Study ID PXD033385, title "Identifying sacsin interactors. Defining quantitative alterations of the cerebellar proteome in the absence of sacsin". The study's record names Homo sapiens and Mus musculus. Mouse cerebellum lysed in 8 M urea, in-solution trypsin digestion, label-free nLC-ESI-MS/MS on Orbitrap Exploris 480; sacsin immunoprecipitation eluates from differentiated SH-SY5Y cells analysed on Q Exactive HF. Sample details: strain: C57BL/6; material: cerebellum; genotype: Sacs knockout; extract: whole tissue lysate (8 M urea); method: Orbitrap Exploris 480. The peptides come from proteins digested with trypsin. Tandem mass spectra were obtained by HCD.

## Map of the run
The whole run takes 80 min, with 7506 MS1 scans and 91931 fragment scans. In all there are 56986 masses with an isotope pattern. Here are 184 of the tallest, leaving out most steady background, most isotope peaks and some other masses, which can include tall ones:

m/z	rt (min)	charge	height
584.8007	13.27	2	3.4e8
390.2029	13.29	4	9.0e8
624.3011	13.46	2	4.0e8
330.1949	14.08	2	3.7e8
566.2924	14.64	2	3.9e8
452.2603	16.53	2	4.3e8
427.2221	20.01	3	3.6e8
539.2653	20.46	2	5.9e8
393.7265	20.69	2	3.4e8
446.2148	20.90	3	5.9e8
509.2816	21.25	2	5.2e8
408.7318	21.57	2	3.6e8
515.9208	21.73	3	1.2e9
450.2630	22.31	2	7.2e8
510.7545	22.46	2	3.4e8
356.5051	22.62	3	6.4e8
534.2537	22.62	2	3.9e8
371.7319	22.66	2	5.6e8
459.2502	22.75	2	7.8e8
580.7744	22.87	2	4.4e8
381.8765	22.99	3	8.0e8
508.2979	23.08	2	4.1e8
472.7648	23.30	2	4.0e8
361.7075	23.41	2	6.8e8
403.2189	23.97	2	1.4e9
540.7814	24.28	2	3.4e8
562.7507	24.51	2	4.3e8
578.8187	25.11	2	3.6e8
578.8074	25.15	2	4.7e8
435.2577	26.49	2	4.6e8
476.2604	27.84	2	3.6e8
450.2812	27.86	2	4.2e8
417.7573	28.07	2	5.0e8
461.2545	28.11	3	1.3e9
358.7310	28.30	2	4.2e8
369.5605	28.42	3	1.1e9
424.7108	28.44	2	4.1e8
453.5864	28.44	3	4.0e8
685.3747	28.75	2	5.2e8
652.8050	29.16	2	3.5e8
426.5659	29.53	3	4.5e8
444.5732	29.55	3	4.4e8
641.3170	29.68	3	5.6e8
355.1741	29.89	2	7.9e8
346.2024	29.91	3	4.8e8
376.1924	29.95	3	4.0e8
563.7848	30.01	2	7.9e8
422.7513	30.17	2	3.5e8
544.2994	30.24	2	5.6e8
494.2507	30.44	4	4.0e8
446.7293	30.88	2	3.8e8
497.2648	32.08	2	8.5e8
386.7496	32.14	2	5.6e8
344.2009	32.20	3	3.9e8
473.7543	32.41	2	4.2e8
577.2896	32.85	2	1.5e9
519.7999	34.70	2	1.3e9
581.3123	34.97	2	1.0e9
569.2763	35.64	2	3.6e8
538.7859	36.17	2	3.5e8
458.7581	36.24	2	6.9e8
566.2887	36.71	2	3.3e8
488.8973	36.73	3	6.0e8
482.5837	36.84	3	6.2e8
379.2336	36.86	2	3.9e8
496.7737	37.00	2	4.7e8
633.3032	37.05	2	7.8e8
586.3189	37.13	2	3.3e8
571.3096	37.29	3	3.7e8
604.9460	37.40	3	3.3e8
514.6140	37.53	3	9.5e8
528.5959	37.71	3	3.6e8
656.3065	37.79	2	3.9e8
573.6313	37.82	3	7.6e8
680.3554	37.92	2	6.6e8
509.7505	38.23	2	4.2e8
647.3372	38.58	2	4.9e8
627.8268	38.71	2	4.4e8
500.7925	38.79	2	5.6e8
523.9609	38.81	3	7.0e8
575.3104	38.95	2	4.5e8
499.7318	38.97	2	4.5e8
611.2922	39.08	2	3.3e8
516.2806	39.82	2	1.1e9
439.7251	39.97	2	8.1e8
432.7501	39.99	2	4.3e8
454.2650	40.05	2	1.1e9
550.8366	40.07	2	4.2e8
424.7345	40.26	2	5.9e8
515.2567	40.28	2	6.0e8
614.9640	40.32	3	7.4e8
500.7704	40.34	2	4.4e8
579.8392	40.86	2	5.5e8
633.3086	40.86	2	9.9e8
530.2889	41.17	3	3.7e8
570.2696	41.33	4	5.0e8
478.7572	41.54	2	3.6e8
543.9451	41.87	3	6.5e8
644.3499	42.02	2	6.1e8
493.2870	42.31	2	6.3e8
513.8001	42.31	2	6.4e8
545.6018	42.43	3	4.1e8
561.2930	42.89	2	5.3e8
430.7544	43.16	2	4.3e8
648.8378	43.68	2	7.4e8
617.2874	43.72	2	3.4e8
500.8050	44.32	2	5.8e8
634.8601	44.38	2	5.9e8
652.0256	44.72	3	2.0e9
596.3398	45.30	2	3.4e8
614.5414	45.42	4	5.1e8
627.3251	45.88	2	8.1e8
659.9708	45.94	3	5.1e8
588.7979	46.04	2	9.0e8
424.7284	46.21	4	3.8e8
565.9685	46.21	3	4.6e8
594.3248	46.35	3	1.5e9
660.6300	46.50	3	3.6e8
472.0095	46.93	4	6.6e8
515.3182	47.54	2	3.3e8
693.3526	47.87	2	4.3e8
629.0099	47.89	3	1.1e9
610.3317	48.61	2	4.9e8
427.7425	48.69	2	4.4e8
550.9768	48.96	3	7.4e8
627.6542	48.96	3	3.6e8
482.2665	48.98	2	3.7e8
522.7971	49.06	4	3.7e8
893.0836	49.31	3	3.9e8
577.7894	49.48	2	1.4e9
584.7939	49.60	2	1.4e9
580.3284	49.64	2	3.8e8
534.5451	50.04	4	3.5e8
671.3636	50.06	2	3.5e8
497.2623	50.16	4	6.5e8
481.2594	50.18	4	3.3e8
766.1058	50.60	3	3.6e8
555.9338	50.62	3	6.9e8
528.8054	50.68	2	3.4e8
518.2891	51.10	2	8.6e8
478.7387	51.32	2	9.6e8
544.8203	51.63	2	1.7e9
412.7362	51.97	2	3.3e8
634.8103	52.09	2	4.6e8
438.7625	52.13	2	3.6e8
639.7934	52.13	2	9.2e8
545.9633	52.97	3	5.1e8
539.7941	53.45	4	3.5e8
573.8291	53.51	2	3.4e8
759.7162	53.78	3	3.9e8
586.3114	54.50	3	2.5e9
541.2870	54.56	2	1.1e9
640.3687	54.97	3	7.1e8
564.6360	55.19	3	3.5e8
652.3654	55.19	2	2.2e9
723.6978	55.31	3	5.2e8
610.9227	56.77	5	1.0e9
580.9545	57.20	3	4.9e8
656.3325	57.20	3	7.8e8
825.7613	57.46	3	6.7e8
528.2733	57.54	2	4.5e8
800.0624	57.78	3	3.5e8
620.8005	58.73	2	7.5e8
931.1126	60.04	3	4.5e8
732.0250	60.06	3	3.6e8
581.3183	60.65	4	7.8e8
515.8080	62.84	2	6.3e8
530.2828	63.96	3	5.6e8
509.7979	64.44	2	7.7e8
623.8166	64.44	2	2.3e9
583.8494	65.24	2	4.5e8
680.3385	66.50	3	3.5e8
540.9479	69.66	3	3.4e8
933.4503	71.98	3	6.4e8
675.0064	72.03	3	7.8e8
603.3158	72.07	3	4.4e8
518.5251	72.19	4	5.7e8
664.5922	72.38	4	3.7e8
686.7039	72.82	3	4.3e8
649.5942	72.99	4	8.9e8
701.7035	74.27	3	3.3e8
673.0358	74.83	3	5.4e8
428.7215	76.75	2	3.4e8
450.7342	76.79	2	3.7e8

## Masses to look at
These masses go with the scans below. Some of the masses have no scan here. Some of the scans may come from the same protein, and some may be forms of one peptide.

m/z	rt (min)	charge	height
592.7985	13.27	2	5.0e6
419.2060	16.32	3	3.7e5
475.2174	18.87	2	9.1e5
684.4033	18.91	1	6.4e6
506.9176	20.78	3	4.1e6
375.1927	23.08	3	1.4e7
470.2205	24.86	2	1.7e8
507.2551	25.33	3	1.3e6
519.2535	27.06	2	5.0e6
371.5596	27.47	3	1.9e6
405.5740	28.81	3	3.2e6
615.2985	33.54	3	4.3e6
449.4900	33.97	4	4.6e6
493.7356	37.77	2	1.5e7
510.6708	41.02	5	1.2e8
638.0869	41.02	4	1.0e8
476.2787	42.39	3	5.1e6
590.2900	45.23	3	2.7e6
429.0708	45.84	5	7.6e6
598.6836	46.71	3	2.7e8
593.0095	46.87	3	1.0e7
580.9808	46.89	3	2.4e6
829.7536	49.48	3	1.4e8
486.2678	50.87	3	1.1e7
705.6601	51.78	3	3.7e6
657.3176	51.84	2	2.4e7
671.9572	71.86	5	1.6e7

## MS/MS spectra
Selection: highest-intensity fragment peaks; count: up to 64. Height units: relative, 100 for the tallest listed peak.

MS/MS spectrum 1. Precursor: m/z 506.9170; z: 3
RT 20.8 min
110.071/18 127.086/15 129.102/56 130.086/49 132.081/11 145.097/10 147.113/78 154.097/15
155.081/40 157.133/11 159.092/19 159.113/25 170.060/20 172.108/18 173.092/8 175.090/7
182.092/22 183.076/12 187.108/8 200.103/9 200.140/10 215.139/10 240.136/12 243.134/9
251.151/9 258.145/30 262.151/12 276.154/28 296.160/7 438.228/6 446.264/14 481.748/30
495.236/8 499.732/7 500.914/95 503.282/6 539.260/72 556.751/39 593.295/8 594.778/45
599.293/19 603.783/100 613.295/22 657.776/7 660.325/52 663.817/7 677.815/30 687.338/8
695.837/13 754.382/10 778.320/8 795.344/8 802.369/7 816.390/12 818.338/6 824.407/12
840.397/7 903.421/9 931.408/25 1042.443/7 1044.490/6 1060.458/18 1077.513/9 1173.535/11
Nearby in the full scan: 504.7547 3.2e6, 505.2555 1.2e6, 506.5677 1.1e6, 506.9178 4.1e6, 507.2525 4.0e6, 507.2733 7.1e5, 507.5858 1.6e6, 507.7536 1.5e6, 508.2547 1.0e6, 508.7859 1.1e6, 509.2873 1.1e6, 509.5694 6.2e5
Peak labels: [(147.113, "y1"), (276.154, "y2"), (503.282, "y4"), (438.228, "y7++"), (481.748, "y8++"), (1077.513, "y9"), (539.260, "y9++"), (603.783, "y10++"), (660.325, "y11++"), (695.837, "y12++"), (200.103, "b2"), (129.102, "y1-H2O"), (130.086, "y1-NH3"), (258.145, "y2-H2O"), (594.778, "y10-H2O++"), (182.092, "b2-H2O"), (183.076, "b2-NH3"), (296.160, "b3-NH3"), (499.732, "b9-H2O++"), (556.751, "b10-H2O++"), (613.295, "b11-H2O++"), (677.815, "b12-H2O++"), (172.108, "a2"), (500.914, "precursor-H2O+++"), (215.139, "internal LE-CO"), (243.134, "internal LE")]
Suggested sequence: QALEDSTRDNLEK
Match confidence: 0.99
Alternatives: none

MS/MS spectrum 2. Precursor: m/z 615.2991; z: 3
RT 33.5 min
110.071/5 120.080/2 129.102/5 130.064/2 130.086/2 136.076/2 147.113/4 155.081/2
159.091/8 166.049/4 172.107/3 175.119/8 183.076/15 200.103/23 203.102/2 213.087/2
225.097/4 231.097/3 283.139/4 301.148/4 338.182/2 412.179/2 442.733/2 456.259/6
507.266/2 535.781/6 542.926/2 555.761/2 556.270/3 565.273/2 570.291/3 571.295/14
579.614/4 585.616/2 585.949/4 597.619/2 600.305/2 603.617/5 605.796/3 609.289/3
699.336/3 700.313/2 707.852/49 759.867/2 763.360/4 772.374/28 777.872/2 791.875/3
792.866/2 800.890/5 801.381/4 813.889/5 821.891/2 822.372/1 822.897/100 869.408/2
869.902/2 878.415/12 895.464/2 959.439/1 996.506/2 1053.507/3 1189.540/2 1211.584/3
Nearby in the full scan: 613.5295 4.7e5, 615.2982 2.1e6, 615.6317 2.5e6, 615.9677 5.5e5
Peak labels: [(175.119, "y1"), (456.259, "y4"), (507.266, "y8++"), (535.781, "y9++"), (571.295, "y10++"), (707.852, "y12++"), (772.374, "y13++"), (822.897, "y14++"), (200.103, "b2"), (301.148, "b3"), (791.875, "b14++"), (996.506, "y8-NH3"), (1211.584, "y11-NH3"), (699.336, "y12-NH3++"), (763.360, "y13-H2O++"), (813.889, "y14-H2O++"), (878.415, "y15-NH3++"), (183.076, "b2-NH3"), (283.139, "b3-H2O"), (412.179, "b4-H2O"), (172.107, "a2"), (609.289, "precursor-H2O+++"), (203.102, "internal TE-CO"), (213.087, "internal TE-H2O"), (231.097, "internal TE"), (159.091, "immonium W")]
Suggested sequence: AQTEWSAGTWRNPPSR
Match confidence: 0.99
Alternatives: none

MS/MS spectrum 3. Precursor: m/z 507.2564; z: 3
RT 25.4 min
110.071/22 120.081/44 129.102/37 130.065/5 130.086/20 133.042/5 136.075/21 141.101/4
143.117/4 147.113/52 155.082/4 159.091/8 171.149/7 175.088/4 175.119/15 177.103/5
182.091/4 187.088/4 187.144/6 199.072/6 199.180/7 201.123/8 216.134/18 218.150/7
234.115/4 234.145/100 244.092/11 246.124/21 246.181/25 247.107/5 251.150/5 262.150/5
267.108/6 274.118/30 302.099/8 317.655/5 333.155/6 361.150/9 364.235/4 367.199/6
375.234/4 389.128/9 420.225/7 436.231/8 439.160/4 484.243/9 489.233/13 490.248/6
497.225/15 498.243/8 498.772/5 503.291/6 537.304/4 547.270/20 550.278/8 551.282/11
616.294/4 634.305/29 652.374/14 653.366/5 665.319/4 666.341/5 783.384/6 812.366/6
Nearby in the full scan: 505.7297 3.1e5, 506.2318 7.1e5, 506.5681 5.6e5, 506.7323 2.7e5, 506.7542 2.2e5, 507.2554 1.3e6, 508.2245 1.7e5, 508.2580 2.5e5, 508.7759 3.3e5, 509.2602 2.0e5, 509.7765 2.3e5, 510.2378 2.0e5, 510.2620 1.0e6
Peak labels: none made
Suggested sequence: no confident match

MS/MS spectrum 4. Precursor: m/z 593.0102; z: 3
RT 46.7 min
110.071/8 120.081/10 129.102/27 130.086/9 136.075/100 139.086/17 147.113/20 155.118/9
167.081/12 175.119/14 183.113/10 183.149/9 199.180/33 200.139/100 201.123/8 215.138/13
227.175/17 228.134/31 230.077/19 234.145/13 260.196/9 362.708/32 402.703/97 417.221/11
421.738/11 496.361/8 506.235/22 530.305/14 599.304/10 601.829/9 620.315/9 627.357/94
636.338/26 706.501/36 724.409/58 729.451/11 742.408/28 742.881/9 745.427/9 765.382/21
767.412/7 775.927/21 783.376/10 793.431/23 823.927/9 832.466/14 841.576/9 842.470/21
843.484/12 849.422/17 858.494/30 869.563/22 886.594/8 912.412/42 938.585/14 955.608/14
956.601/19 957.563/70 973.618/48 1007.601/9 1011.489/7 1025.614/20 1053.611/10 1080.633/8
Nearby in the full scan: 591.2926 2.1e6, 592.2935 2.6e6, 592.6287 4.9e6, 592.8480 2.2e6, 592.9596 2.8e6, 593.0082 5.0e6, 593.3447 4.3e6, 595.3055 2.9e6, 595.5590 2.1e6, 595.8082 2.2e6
Peak labels: [(175.119, "y1"), (417.221, "y4"), (530.305, "y5"), (627.357, "y6"), (724.409, "y7"), (362.708, "y7++"), (775.927, "y14++"), (832.466, "y15++"), (227.175, "b2"), (496.361, "b4"), (706.501, "b6"), (869.563, "b7"), (956.601, "b8"), (1053.611, "b9"), (402.703, "y8-NH3++"), (767.412, "y14-NH3++"), (938.585, "b8-H2O"), (199.180, "a2"), (1025.614, "a9"), (200.139, "internal LN-CO"), (228.134, "internal LN"), (136.075, "immonium Y")]
Suggested sequence: ILIRPLYSN[Ammonia-loss]PPLNGAR
Match confidence: 0.90
Alternatives: none

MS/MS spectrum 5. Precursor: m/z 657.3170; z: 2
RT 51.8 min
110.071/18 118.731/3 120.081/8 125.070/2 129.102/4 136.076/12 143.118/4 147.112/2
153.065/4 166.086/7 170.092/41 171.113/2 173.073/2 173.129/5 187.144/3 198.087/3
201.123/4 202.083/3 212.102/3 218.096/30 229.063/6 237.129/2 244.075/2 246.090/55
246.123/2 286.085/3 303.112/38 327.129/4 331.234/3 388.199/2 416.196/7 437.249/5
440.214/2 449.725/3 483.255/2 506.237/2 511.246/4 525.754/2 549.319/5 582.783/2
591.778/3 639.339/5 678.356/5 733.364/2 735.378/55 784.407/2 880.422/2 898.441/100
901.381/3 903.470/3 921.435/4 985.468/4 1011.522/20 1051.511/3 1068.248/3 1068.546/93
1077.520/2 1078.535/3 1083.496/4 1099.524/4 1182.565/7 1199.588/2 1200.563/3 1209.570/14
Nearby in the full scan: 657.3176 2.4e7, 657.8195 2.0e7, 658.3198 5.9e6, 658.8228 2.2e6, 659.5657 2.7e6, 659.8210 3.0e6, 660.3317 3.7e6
Peak labels: [(166.086, "y1"), (549.319, "y5"), (678.356, "y6"), (735.378, "y7"), (898.441, "y8"), (449.725, "y8++"), (1011.522, "y9"), (1068.546, "y10"), (1199.588, "y11"), (246.090, "b2"), (303.112, "b3"), (416.196, "b4"), (1077.520, "b10"), (1051.511, "y10-NH3"), (1182.565, "y11-NH3"), (229.063, "b2-NH3"), (286.085, "b3-NH3"), (218.096, "a2"), (388.199, "a4"), (143.118, "internal GL-CO"), (171.113, "internal GL"), (506.237, "internal YGER"), (120.081, "immonium F"), (136.076, "immonium Y")]
Suggested sequence: NMGLYGERVGAF
Match confidence: 0.99
Alternatives: none

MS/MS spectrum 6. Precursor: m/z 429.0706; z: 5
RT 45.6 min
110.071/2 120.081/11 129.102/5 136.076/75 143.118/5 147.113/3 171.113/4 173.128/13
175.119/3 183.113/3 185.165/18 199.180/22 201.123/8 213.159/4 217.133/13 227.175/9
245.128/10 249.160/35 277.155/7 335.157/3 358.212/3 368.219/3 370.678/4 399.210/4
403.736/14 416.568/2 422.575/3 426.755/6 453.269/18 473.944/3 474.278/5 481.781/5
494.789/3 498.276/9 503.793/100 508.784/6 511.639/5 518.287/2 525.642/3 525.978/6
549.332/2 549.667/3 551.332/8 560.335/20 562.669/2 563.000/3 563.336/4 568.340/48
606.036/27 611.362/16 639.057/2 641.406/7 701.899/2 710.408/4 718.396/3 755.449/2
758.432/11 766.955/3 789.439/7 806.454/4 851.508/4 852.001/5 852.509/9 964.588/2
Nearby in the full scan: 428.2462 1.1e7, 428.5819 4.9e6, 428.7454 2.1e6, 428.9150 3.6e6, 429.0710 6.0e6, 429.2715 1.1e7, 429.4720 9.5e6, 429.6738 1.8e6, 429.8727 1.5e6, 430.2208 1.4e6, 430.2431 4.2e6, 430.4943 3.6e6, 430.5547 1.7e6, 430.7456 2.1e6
Peak labels: [(147.113, "y1"), (641.406, "y5"), (755.449, "y6"), (852.509, "y7"), (426.755, "y7++"), (710.408, "y12++"), (473.944, "y12+++"), (766.955, "y13++"), (511.639, "y13+++"), (549.332, "y14+++"), (852.001, "y15++"), (568.340, "y15+++"), (606.036, "y16+++"), (639.057, "y17+++"), (227.175, "b2"), (129.102, "y1-H2O"), (701.899, "y12-NH3++"), (758.432, "y13-NH3++"), (199.180, "a2"), (474.278, "y12+++ 13C"), (549.667, "y14+++ 13C")]
Suggested sequence: IIVLGLLPRGEKPNPLRQK
Match confidence: 0.99
Alternatives: none

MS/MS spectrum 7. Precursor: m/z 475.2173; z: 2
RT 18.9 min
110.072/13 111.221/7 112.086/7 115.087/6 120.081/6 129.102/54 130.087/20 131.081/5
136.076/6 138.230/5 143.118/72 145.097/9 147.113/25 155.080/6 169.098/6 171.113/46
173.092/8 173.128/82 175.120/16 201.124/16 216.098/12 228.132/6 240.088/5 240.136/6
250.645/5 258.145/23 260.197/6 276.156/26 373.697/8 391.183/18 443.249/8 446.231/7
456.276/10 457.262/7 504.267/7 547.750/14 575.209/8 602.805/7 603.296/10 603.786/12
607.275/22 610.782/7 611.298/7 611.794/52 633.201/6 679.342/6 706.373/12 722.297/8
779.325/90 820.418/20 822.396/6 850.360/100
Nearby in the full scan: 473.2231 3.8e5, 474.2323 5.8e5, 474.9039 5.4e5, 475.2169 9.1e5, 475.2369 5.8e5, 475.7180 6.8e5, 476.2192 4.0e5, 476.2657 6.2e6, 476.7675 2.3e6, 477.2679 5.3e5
Peak labels: [(147.113, "y1"), (276.156, "y2"), (391.183, "y3"), (504.267, "y4"), (607.275, "y5"), (722.297, "y6"), (779.325, "y7"), (850.360, "y8"), (171.113, "b2"), (228.132, "b3"), (129.102, "y1-H2O"), (130.087, "y1-NH3"), (258.145, "y2-H2O"), (143.118, "a2")]
Suggested sequence: VAGDCLDEK
Match confidence: 0.99
Alternatives: none

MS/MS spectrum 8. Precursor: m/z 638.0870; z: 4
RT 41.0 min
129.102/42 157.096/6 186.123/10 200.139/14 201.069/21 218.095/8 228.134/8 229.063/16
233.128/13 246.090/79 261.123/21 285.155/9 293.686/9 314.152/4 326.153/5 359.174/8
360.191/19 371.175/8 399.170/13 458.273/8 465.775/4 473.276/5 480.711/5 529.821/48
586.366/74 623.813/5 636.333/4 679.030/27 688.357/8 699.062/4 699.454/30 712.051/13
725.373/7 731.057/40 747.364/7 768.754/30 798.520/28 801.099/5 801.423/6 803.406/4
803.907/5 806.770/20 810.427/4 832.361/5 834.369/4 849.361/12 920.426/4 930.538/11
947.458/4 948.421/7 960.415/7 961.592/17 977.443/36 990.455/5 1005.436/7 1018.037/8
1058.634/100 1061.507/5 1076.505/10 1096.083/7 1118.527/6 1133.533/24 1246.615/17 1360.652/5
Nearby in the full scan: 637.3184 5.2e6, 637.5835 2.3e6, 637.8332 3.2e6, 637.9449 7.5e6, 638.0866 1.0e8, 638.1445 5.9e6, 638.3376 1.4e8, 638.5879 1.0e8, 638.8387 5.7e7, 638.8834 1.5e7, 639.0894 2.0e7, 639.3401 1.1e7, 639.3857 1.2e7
Peak labels: [(586.366, "y5"), (293.686, "y5++"), (699.454, "y6"), (798.520, "y7"), (1058.634, "y9"), (529.821, "y9++"), (1018.037, "y18++"), (679.030, "y18+++"), (712.051, "y19+++"), (1096.083, "y20++"), (731.057, "y20+++"), (768.754, "y21+++"), (806.770, "y22+++"), (246.090, "b2"), (359.174, "b3"), (129.102, "y1-H2O"), (229.063, "b2-NH3"), (399.170, "b4-NH3"), (218.095, "a2"), (157.096, "internal GV"), (186.123, "internal GK"), (200.139, "internal NL-CO"), (228.134, "internal NL"), (233.128, "internal PY-CO"), (261.123, "internal PY"), (285.155, "internal NLG"), (360.191, "internal PYV"), (473.276, "internal PYVL")]
Suggested sequence: MNLGVGAYRDDNGKPYVLPSVRK
Match confidence: 0.99
Alternatives: none

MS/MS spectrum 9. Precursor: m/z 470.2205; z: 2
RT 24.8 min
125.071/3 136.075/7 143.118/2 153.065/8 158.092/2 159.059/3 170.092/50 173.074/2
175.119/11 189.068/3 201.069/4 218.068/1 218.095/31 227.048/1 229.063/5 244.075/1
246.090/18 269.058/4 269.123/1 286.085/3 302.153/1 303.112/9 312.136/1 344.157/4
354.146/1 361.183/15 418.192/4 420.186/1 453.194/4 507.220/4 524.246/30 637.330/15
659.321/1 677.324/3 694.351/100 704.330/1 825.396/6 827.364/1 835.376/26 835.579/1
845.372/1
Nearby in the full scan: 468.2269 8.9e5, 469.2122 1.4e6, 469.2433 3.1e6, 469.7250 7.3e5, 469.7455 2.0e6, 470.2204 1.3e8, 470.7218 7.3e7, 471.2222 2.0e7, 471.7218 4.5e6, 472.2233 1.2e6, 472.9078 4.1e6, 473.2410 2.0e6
Relative to scan 5, this peptide measures about 374.19 Da lighter. The peaks in common include scan 5's b2 and b3. Shifted by that mass: that scan's y7 to 361.183 (y3 here), y8 to 524.246 (y4 here), y9 to 637.330 (y5 here), y10 to 694.351 (y6 here), y11 to 825.396 (y7 here).
Peak labels: [(175.119, "y1"), (361.183, "y3"), (524.246, "y4"), (637.330, "y5"), (694.351, "y6"), (825.396, "y7"), (246.090, "b2"), (303.112, "b3"), (158.092, "y1-NH3"), (344.157, "y3-NH3"), (507.220, "y4-NH3"), (677.324, "y6-NH3"), (229.063, "b2-NH3"), (286.085, "b3-NH3"), (218.095, "a2"), (189.068, "internal MG"), (302.153, "internal MGL"), (136.075, "immonium Y")]
Suggested sequence: NMGLYGER
Match confidence: 0.99
Alternatives: none

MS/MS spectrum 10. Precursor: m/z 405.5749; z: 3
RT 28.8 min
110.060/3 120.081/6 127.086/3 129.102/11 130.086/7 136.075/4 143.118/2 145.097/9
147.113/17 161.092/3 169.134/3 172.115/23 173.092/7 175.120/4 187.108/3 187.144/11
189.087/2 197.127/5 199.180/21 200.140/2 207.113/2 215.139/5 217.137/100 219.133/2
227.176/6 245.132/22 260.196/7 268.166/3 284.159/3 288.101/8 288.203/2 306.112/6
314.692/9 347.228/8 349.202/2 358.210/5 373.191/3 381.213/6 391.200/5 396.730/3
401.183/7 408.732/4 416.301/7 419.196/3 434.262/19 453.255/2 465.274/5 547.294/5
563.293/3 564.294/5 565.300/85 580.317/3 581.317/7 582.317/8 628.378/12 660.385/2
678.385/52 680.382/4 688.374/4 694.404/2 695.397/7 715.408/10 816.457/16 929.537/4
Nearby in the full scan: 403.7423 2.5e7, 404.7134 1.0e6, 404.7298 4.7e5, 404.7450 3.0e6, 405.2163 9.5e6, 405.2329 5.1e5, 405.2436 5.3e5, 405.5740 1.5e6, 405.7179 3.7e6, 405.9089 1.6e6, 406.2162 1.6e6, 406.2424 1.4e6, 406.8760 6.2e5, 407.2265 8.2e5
Peak labels: [(147.113, "y1"), (416.301, "y3"), (628.378, "y5"), (314.692, "y5++"), (715.408, "y6"), (358.210, "y6++"), (816.457, "y7"), (408.732, "y7++"), (929.537, "y8"), (465.274, "y8++"), (173.092, "b2"), (129.102, "y1-H2O"), (130.086, "y1-NH3"), (200.140, "y3-NH3++"), (349.202, "y6-H2O++"), (268.166, "b3-H2O"), (145.097, "a2")]
Suggested sequence: ATILTSPDLRK
Match confidence: 0.98
Alternatives: none

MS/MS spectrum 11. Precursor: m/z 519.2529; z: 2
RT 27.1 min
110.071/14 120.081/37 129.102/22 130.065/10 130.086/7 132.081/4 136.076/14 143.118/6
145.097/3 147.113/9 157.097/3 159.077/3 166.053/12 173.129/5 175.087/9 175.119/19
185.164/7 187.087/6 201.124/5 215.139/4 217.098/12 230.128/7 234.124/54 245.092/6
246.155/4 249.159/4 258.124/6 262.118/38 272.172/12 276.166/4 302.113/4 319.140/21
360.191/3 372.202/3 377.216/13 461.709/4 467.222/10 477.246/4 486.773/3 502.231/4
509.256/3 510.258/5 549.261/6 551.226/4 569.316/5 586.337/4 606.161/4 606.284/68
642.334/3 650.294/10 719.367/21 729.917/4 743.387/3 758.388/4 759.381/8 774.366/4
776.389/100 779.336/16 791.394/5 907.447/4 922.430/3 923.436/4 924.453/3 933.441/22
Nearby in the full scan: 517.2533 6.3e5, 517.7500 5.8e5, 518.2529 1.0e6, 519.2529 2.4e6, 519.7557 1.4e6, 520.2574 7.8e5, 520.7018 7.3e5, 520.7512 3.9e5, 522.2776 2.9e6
Peak labels: [(175.119, "y1"), (276.166, "y2"), (377.216, "y3"), (549.261, "y5"), (606.284, "y6"), (719.367, "y7"), (360.191, "y7++"), (776.389, "y8"), (262.118, "b2"), (319.140, "b3"), (245.092, "b2-NH3"), (302.113, "b3-NH3"), (234.124, "a2"), (120.081, "immonium F")]
Suggested sequence: NFGIGGDTTR
Match confidence: 0.99
Alternatives: none

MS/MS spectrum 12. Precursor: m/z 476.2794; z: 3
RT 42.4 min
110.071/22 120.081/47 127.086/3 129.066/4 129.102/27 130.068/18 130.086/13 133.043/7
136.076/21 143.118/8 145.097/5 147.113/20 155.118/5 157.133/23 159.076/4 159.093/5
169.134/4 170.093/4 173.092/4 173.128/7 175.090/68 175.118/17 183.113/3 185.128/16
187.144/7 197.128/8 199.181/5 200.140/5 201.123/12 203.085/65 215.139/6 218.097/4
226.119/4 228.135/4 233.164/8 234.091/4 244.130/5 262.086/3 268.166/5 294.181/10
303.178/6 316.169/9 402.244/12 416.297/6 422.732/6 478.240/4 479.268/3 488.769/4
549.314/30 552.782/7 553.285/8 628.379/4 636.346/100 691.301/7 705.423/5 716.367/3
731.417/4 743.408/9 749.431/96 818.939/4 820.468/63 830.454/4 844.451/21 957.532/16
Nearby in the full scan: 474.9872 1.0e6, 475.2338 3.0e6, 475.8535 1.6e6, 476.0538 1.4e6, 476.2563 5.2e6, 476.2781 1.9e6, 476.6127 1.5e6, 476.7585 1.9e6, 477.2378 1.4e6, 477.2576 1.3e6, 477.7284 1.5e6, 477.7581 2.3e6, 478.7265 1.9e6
Compared with scan 10, the neutral mass is about 212.11 Da heavier. Recurring here: that scan's y1, y3 and y5.
Peak labels: [(147.113, "y1"), (416.297, "y3"), (628.379, "y5"), (743.408, "y6"), (844.451, "y7"), (422.732, "y7++"), (957.532, "y8"), (479.268, "y8++"), (185.128, "b2"), (129.102, "y1-H2O"), (130.086, "y1-NH3"), (200.140, "y3-NH3++"), (157.133, "a2")]
Suggested sequence: IAATILTS[Formyl]PDLRK
Match confidence: 0.85
Alternatives: none

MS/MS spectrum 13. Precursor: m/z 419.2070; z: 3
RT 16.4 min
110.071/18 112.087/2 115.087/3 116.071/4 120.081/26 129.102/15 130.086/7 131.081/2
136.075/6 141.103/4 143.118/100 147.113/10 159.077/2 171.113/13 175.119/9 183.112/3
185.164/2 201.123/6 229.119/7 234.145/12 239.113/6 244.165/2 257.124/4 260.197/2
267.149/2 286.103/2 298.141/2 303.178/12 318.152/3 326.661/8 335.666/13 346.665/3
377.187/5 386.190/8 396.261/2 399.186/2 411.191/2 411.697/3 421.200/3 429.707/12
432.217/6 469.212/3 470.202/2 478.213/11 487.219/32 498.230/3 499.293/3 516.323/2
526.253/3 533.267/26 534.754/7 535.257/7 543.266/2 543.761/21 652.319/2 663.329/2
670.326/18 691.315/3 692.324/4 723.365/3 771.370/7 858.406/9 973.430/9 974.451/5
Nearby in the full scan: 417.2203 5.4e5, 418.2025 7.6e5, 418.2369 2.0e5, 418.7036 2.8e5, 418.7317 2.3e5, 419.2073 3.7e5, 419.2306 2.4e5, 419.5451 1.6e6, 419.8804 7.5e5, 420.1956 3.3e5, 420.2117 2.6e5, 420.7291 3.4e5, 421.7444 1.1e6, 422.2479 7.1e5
Peak labels: none made
Suggested sequence: no confident match

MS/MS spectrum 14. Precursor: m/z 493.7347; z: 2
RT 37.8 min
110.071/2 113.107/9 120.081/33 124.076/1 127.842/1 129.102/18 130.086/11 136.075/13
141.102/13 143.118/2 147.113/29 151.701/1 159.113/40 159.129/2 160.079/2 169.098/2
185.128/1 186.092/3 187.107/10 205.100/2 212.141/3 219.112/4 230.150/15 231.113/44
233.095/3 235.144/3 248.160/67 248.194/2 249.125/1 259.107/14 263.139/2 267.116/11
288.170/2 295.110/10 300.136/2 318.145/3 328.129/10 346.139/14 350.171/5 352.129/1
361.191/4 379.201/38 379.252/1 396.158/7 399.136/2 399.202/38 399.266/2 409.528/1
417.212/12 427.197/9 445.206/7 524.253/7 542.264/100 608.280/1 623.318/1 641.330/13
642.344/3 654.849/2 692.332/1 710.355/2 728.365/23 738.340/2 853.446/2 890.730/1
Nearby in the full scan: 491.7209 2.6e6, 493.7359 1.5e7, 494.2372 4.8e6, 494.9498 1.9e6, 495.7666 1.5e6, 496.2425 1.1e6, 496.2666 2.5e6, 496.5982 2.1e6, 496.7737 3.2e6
Peak labels: [(147.113, "y1"), (248.160, "y2"), (379.201, "y3"), (542.264, "y4"), (641.330, "y5"), (728.365, "y6"), (259.107, "b2"), (346.139, "b3"), (445.206, "b4"), (129.102, "y1-H2O"), (130.086, "y1-NH3"), (230.150, "y2-H2O"), (361.191, "y3-H2O"), (524.253, "y4-H2O"), (623.318, "y5-H2O"), (710.355, "y6-H2O"), (328.129, "b3-H2O"), (427.197, "b4-H2O"), (231.113, "a2"), (318.145, "a3"), (417.212, "a4"), (159.113, "internal SV-CO"), (169.098, "internal SV-H2O"), (187.107, "internal SV"), (205.100, "internal MT-CO"), (233.095, "internal MT"), (235.144, "internal VY-CO"), (263.139, "internal VY"), (267.116, "internal YM-CO"), (295.110, "internal YM"), (350.171, "internal SVY"), (396.158, "internal YMT"), (120.081, "immonium F"), (136.075, "immonium Y")]
Suggested sequence: [Glu->pyro-Glu]-EFSVYMTK
Match confidence: 0.75
Alternatives: none

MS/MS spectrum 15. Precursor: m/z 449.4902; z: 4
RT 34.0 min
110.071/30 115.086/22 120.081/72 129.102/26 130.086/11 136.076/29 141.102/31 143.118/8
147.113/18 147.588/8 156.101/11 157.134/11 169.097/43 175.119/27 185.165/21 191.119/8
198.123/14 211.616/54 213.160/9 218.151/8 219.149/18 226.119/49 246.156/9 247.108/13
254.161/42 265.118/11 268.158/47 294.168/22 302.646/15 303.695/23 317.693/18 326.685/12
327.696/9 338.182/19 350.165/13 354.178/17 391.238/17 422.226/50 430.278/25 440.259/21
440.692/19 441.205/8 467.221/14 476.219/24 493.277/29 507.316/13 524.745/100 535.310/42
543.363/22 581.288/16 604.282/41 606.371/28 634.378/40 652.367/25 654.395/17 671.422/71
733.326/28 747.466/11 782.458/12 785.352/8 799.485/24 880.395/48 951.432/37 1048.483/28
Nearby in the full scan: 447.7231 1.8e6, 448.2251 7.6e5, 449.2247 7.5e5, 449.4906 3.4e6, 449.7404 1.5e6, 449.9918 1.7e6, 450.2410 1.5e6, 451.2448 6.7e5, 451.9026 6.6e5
Peak labels: [(175.119, "y1"), (338.182, "y2"), (467.221, "y3"), (604.282, "y4"), (302.646, "y4++"), (733.326, "y5"), (880.395, "y6"), (951.432, "y7"), (476.219, "y7++"), (1048.483, "y8"), (524.745, "y8++"), (350.165, "y8+++"), (581.288, "y9++"), (294.168, "b2"), (147.588, "b2++"), (422.226, "b3"), (211.616, "b3++"), (535.310, "b4"), (268.158, "b4++"), (634.378, "b5"), (317.693, "b5++"), (747.466, "b6"), (507.316, "a4"), (141.102, "internal PA-CO"), (169.097, "internal PA"), (185.165, "internal LV-CO"), (213.160, "internal LV"), (110.071, "immonium H"), (120.081, "immonium F"), (136.076, "immonium Y")]
Suggested sequence: RHQLVLPAFEHEYR
Match confidence: 0.99
Alternatives: none

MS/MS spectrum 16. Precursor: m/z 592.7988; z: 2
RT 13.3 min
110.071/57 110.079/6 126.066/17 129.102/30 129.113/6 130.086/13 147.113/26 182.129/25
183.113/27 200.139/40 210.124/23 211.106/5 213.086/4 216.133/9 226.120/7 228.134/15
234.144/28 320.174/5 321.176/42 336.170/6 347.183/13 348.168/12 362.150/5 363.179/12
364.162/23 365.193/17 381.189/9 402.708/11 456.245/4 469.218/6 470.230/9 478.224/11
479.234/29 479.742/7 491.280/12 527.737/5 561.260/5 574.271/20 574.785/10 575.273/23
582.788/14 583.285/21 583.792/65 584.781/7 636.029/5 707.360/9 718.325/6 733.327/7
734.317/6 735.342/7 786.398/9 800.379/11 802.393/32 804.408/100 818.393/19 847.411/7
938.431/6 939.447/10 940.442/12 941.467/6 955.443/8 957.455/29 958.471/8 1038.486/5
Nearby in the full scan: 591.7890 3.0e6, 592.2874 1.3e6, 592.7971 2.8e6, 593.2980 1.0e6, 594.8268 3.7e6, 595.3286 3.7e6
Peak labels: [(147.113, "y1"), (234.144, "y2"), (321.176, "y3"), (491.280, "y5"), (707.360, "y7"), (804.408, "y8"), (402.708, "y8++"), (957.455, "y9"), (479.234, "y9++"), (228.134, "b2"), (381.189, "b3"), (1038.486, "b10"), (129.102, "y1-H2O"), (130.086, "y1-NH3"), (216.133, "y2-H2O"), (786.398, "y8-H2O"), (939.447, "y9-H2O"), (940.442, "y9-NH3"), (470.230, "y9-H2O++"), (210.124, "b2-H2O"), (211.106, "b2-NH3"), (363.179, "b3-H2O"), (364.162, "b3-NH3"), (733.327, "b7-H2O"), (734.317, "b7-NH3"), (200.139, "a2"), (583.792, "precursor-H2O++"), (213.086, "internal PD"), (110.071, "immonium H")]
Suggested sequence: QVH[Oxidation]PDTGISSK
Match confidence: 0.75
Alternatives: none

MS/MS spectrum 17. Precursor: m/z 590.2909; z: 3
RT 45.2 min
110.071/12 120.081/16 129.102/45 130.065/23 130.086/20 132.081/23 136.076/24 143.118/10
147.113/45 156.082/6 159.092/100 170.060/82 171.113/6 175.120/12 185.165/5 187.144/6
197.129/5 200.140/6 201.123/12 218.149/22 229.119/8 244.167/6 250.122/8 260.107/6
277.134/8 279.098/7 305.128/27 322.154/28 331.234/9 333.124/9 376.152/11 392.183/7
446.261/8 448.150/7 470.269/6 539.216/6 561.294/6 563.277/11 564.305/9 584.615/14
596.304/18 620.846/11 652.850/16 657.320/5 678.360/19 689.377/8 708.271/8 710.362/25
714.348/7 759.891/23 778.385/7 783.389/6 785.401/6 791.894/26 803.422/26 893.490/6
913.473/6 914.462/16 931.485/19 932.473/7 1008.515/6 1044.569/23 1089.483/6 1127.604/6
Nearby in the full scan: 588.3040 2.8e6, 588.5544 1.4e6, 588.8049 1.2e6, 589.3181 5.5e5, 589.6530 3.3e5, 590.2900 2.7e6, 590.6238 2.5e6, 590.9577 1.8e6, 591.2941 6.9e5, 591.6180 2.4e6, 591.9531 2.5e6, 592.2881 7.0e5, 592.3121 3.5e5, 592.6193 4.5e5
Peak labels: [(147.113, "y1"), (218.149, "y2"), (331.234, "y3"), (446.261, "y4"), (561.294, "y5"), (689.377, "y6"), (803.422, "y7"), (931.485, "y8"), (1044.569, "y9"), (596.304, "y10++"), (652.850, "y11++"), (710.362, "y12++"), (791.894, "y13++"), (129.102, "y1-H2O"), (130.086, "y1-NH3"), (200.140, "y2-H2O"), (201.123, "y2-NH3"), (913.473, "y8-H2O"), (914.462, "y8-NH3"), (1127.604, "y10-CH4SO"), (564.305, "y10-CH4SO++"), (620.846, "y11-CH4SO++"), (678.360, "y12-CH4SO++"), (759.891, "y13-CH4SO++"), (783.389, "y13-NH3++"), (322.154, "a2"), (584.615, "precursor-NH3+++"), (229.119, "internal DL"), (279.098, "internal YD"), (376.152, "internal DLM[Oxidation]"), (392.183, "internal YDL"), (539.216, "internal YDLM[Oxidation]"), (136.076, "immonium Y"), (159.092, "immonium W")]
Suggested sequence: WYDLM[Oxidation]IQNKDDLAK
Match confidence: 0.99
Alternatives: none

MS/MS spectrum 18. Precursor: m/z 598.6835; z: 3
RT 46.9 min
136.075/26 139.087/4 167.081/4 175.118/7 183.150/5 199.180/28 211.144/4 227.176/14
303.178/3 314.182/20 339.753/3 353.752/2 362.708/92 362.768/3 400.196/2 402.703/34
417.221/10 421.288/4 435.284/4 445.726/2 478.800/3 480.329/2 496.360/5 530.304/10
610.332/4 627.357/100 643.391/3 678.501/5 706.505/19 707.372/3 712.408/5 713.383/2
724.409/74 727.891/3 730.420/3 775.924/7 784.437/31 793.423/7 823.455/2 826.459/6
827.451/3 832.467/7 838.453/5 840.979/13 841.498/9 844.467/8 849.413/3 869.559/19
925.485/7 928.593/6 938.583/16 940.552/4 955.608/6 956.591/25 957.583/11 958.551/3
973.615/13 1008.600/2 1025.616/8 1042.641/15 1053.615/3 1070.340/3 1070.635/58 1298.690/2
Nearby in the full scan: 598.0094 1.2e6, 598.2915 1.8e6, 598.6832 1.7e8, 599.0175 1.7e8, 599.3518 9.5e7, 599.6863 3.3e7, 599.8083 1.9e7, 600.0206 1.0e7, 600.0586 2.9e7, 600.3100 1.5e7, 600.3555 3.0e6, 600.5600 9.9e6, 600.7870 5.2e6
Compared with scan 4, this peptide measures about 17.02 Da heavier. Recurring here: that scan's b7, b8, y1, y4, y5, y6, y7 and y7++. Shifted by that mass, divided by the ion's charge: scan 4's b9 to 1070.635, y14++ to 784.437, y15++ to 840.979.
Peak labels: [(175.118, "y1"), (303.178, "y3"), (417.221, "y4"), (530.304, "y5"), (627.357, "y6"), (314.182, "y6++"), (724.409, "y7"), (362.708, "y7++"), (838.453, "y8"), (925.485, "y9"), (1298.690, "y12"), (727.891, "y13++"), (784.437, "y14++"), (840.979, "y15++"), (227.176, "b2"), (496.360, "b4"), (353.752, "b6++"), (869.559, "b7"), (435.284, "b7++"), (956.591, "b8"), (478.800, "b8++"), (1070.635, "b9"), (400.196, "y4-NH3"), (610.332, "y6-NH3"), (775.924, "y14-NH3++"), (832.467, "y15-NH3++"), (938.583, "b8-H2O"), (1053.615, "b9-NH3"), (199.180, "a2"), (928.593, "a8"), (1042.641, "a9"), (183.150, "internal PL-CO"), (211.144, "internal PL"), (480.329, "internal LIRP"), (136.075, "immonium Y")]
Suggested sequence: ILIRPLYSNPPLNGAR
Match confidence: 0.99
Alternatives: none

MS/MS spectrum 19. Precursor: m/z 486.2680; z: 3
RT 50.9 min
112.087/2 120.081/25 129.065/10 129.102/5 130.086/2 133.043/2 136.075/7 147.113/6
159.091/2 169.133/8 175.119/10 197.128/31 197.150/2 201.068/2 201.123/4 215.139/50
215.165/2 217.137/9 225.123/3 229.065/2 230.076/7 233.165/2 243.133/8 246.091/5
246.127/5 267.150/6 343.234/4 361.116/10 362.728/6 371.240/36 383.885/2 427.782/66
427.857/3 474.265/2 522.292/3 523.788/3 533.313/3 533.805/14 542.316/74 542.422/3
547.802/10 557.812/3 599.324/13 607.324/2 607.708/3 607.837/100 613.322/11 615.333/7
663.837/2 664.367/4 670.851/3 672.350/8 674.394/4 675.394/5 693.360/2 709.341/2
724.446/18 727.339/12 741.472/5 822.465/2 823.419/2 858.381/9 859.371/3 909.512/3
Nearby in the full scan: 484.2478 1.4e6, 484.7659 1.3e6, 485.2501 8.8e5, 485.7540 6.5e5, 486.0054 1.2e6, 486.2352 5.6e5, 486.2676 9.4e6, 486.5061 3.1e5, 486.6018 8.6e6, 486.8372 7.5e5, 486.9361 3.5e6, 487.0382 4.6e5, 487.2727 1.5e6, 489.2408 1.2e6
Peak labels: [(175.119, "y1"), (741.472, "y6"), (371.240, "y6++"), (427.782, "y7++"), (542.316, "y9++"), (607.837, "y10++"), (243.133, "b2"), (724.446, "y6-NH3"), (362.728, "y6-NH3++"), (533.313, "y9-H2O++"), (533.805, "y9-NH3++"), (599.324, "y10-NH3++"), (225.123, "b2-H2O"), (215.139, "a2"), (201.123, "internal LS"), (230.076, "internal ND"), (246.091, "internal MN"), (361.116, "internal MND"), (112.087, "immonium R-NH3")]
Suggested sequence: EIMNDIPIRLSR
Match confidence: 0.99
Alternatives: none

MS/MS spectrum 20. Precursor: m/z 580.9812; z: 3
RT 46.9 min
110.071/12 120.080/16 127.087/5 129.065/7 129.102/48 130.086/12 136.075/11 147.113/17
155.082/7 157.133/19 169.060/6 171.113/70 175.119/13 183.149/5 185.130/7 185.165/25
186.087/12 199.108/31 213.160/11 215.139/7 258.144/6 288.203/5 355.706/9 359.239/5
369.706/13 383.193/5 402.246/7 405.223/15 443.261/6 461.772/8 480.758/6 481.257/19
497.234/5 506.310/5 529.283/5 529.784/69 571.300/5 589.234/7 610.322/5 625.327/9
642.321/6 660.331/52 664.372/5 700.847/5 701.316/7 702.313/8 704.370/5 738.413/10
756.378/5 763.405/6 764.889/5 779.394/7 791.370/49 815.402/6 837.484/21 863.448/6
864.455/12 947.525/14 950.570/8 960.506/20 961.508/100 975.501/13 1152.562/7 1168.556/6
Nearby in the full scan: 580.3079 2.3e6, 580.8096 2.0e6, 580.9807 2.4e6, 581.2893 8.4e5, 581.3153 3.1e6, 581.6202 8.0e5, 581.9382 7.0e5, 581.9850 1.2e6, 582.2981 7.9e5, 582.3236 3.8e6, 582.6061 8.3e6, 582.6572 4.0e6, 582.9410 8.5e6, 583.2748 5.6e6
Peak labels: [(175.119, "y1"), (288.203, "y2"), (402.246, "y3"), (660.331, "y5"), (791.370, "y6"), (700.847, "y12++"), (764.889, "y13++"), (213.160, "b2"), (837.484, "b8"), (950.570, "b9"), (642.321, "y5-H2O"), (756.378, "y13-NH3++"), (185.165, "a2"), (383.193, "internal PLGD"), (497.234, "internal PLGDN"), (610.322, "internal PLGDNL")]
Suggested sequence: VLKPLGDNLMEENIR
Match confidence: 0.99
Alternatives: none

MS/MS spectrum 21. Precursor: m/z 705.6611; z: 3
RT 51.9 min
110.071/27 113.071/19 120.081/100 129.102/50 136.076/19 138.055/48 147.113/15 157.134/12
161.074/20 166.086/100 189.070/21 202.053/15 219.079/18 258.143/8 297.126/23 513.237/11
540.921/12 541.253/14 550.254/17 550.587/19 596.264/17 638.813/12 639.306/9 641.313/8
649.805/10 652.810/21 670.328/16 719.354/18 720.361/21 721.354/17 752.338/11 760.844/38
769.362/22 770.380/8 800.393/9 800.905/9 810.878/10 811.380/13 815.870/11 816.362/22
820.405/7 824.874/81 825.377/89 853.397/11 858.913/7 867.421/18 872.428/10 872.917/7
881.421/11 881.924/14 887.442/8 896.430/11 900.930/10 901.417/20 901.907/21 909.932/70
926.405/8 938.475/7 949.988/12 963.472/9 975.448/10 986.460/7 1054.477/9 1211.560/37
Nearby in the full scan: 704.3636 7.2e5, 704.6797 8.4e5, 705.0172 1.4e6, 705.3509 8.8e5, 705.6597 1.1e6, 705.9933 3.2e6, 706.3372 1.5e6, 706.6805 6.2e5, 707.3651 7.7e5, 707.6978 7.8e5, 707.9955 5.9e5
Peak labels: [(166.086, "y1"), (297.126, "y2"), (811.380, "y7"), (258.143, "b2"), (926.405, "b8"), (1054.477, "b9"), (596.264, "b10++"), (652.810, "b11++"), (760.844, "b13++"), (824.874, "b14++"), (881.421, "b15++"), (909.932, "b16++"), (975.448, "b17++"), (752.338, "b13-NH3++"), (815.870, "b14-H2O++"), (816.362, "b14-NH3++"), (872.428, "b15-H2O++"), (872.917, "b15-NH3++"), (900.930, "b16-H2O++"), (901.417, "b16-NH3++"), (161.074, "internal GM-CO"), (189.070, "internal GM"), (110.071, "immonium H"), (120.081, "immonium F"), (825.377, "b14++ 13C"), (881.924, "b15++ 13C")]
Suggested sequence: KEGSSHNWQHITDQIGMF
Match confidence: 0.99
Alternatives: none

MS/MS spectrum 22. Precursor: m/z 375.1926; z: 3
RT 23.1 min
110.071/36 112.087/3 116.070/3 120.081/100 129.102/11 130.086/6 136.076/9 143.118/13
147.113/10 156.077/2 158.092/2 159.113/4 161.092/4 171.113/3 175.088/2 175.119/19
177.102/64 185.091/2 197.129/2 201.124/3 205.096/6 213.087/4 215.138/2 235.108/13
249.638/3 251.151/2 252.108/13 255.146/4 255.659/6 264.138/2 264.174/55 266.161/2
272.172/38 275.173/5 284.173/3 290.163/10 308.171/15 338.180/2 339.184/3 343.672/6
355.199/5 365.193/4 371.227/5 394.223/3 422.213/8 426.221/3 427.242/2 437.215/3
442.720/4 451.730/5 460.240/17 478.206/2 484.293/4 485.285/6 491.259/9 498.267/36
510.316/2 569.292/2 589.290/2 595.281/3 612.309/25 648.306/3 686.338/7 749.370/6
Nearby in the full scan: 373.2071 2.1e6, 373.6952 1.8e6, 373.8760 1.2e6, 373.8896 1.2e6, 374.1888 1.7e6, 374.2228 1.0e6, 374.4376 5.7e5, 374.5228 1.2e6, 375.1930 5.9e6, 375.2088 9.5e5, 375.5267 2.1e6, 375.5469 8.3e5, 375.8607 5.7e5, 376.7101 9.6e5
Peak labels: [(175.119, "y1"), (272.172, "y2"), (498.267, "y4"), (249.638, "y4++"), (612.309, "y5"), (749.370, "y6"), (460.240, "y8++"), (205.096, "b2"), (158.092, "y1-NH3"), (255.146, "y2-NH3"), (595.281, "y5-NH3"), (451.730, "y8-NH3++"), (177.102, "a2"), (143.118, "internal GL-CO"), (171.113, "internal GL"), (251.151, "internal LH"), (252.108, "internal HN"), (308.171, "internal GLH"), (365.193, "internal LHN"), (422.213, "internal GLHN"), (478.206, "internal HNPE"), (110.071, "immonium H"), (112.087, "immonium R-NH3"), (120.081, "immonium F")]
Suggested sequence: GFGLHNPEPR
Match confidence: 0.99
Alternatives: none

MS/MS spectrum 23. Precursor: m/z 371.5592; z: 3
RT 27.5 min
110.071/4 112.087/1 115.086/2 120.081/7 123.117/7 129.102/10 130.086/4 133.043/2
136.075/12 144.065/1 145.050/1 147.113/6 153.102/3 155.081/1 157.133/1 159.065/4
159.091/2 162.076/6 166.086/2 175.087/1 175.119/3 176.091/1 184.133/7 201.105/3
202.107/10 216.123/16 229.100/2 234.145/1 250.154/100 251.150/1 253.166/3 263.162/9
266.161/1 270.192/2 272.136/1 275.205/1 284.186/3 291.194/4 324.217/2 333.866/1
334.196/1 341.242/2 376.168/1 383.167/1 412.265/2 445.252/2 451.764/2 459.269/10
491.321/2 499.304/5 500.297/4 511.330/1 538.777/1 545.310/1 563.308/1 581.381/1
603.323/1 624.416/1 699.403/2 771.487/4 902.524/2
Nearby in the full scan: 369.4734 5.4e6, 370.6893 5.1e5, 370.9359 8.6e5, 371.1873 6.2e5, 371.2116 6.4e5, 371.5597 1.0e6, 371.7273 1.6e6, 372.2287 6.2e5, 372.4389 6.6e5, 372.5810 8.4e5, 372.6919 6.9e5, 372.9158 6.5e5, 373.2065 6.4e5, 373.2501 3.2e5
Peak labels: [(147.113, "y1"), (275.205, "y2"), (412.265, "y3"), (511.330, "y4"), (624.416, "y5"), (771.487, "y6"), (902.524, "y7"), (451.764, "y7++"), (500.297, "y8++"), (333.866, "y8+++"), (129.102, "y1-H2O"), (130.086, "y1-NH3"), (110.071, "immonium H"), (120.081, "immonium F")]
Suggested sequence: IPMFIVHKK
Match confidence: 0.90
Alternatives: none

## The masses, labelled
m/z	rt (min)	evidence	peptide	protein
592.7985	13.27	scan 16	QVH[Oxidation]PDTGISSK (uncertain)	H2bu2 (or a close relative), if the peptide is right
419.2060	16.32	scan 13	not assigned	-
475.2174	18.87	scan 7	VAGDCLDEK	Lrrc59
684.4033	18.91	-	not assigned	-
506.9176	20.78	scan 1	QALEDSTRDNLEK	Clmn
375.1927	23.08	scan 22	GFGLHNPEPR	Dpp10
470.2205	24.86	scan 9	NMGLYGER	Got2
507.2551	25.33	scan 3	not assigned	-
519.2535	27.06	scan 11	NFGIGGDTTR	Pafah1b2
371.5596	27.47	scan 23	IPMFIVHKK	Prep
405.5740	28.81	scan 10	ATILTSPDLRK	Got2
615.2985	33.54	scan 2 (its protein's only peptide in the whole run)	AQTEWSAGTWRNPPSR	Scamp4 (rests on one peptide)
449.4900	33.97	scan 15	RHQLVLPAFEHEYR	Pcif1
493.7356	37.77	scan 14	[Glu->pyro-Glu]-EFSVYMTK (uncertain)	Got2, if the peptide is right
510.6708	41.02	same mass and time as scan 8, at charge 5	MNLGVGAYRDDNGKPYVLPSVRK	Got2
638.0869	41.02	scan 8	MNLGVGAYRDDNGKPYVLPSVRK	Got2
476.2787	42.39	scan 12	IAATILTS[Formyl]PDLRK	Got2
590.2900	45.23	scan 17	WYDLM[Oxidation]IQNKDDLAK	Aldh5a1
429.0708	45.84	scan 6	IIVLGLLPRGEKPNPLRQK	Pafah1b2
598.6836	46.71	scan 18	ILIRPLYSNPPLNGAR	Got2
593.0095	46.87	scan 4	ILIRPLYSN[Ammonia-loss]PPLNGAR	Got2
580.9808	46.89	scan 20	VLKPLGDNLMEENIR	Atl2
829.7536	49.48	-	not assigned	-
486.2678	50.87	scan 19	EIMNDIPIRLSR	Pcif1
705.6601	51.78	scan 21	KEGSSHNWQHITDQIGMF	Got2
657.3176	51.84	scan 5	NMGLYGERVGAF	Got2
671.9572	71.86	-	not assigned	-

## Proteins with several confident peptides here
- Scans 4, 5, 8, 9, 10, 12, 18 and 21: 7 peptides of Aspartate aminotransferase, mitochondrial (Got2, P05202). These scans cover residues 60-82, 280-291, 310-338 and 364-381 of its 430 residues. Scan 14 may belong here too.
- Scans 6 and 11: 2 peptides of Platelet-activating factor acetylhydrolase IB subunit alpha2 (Pafah1b2, Q61206). These scans cover residues 70-79 and 134-152 of its 229 residues.
- Scans 15 and 19: 2 peptides of mRNA (2'-O-methyladenosine-N(6)-)-methyltransferase (Pcif1, P59114). These scans cover residues 265-276 and 605-618 of its 706 residues.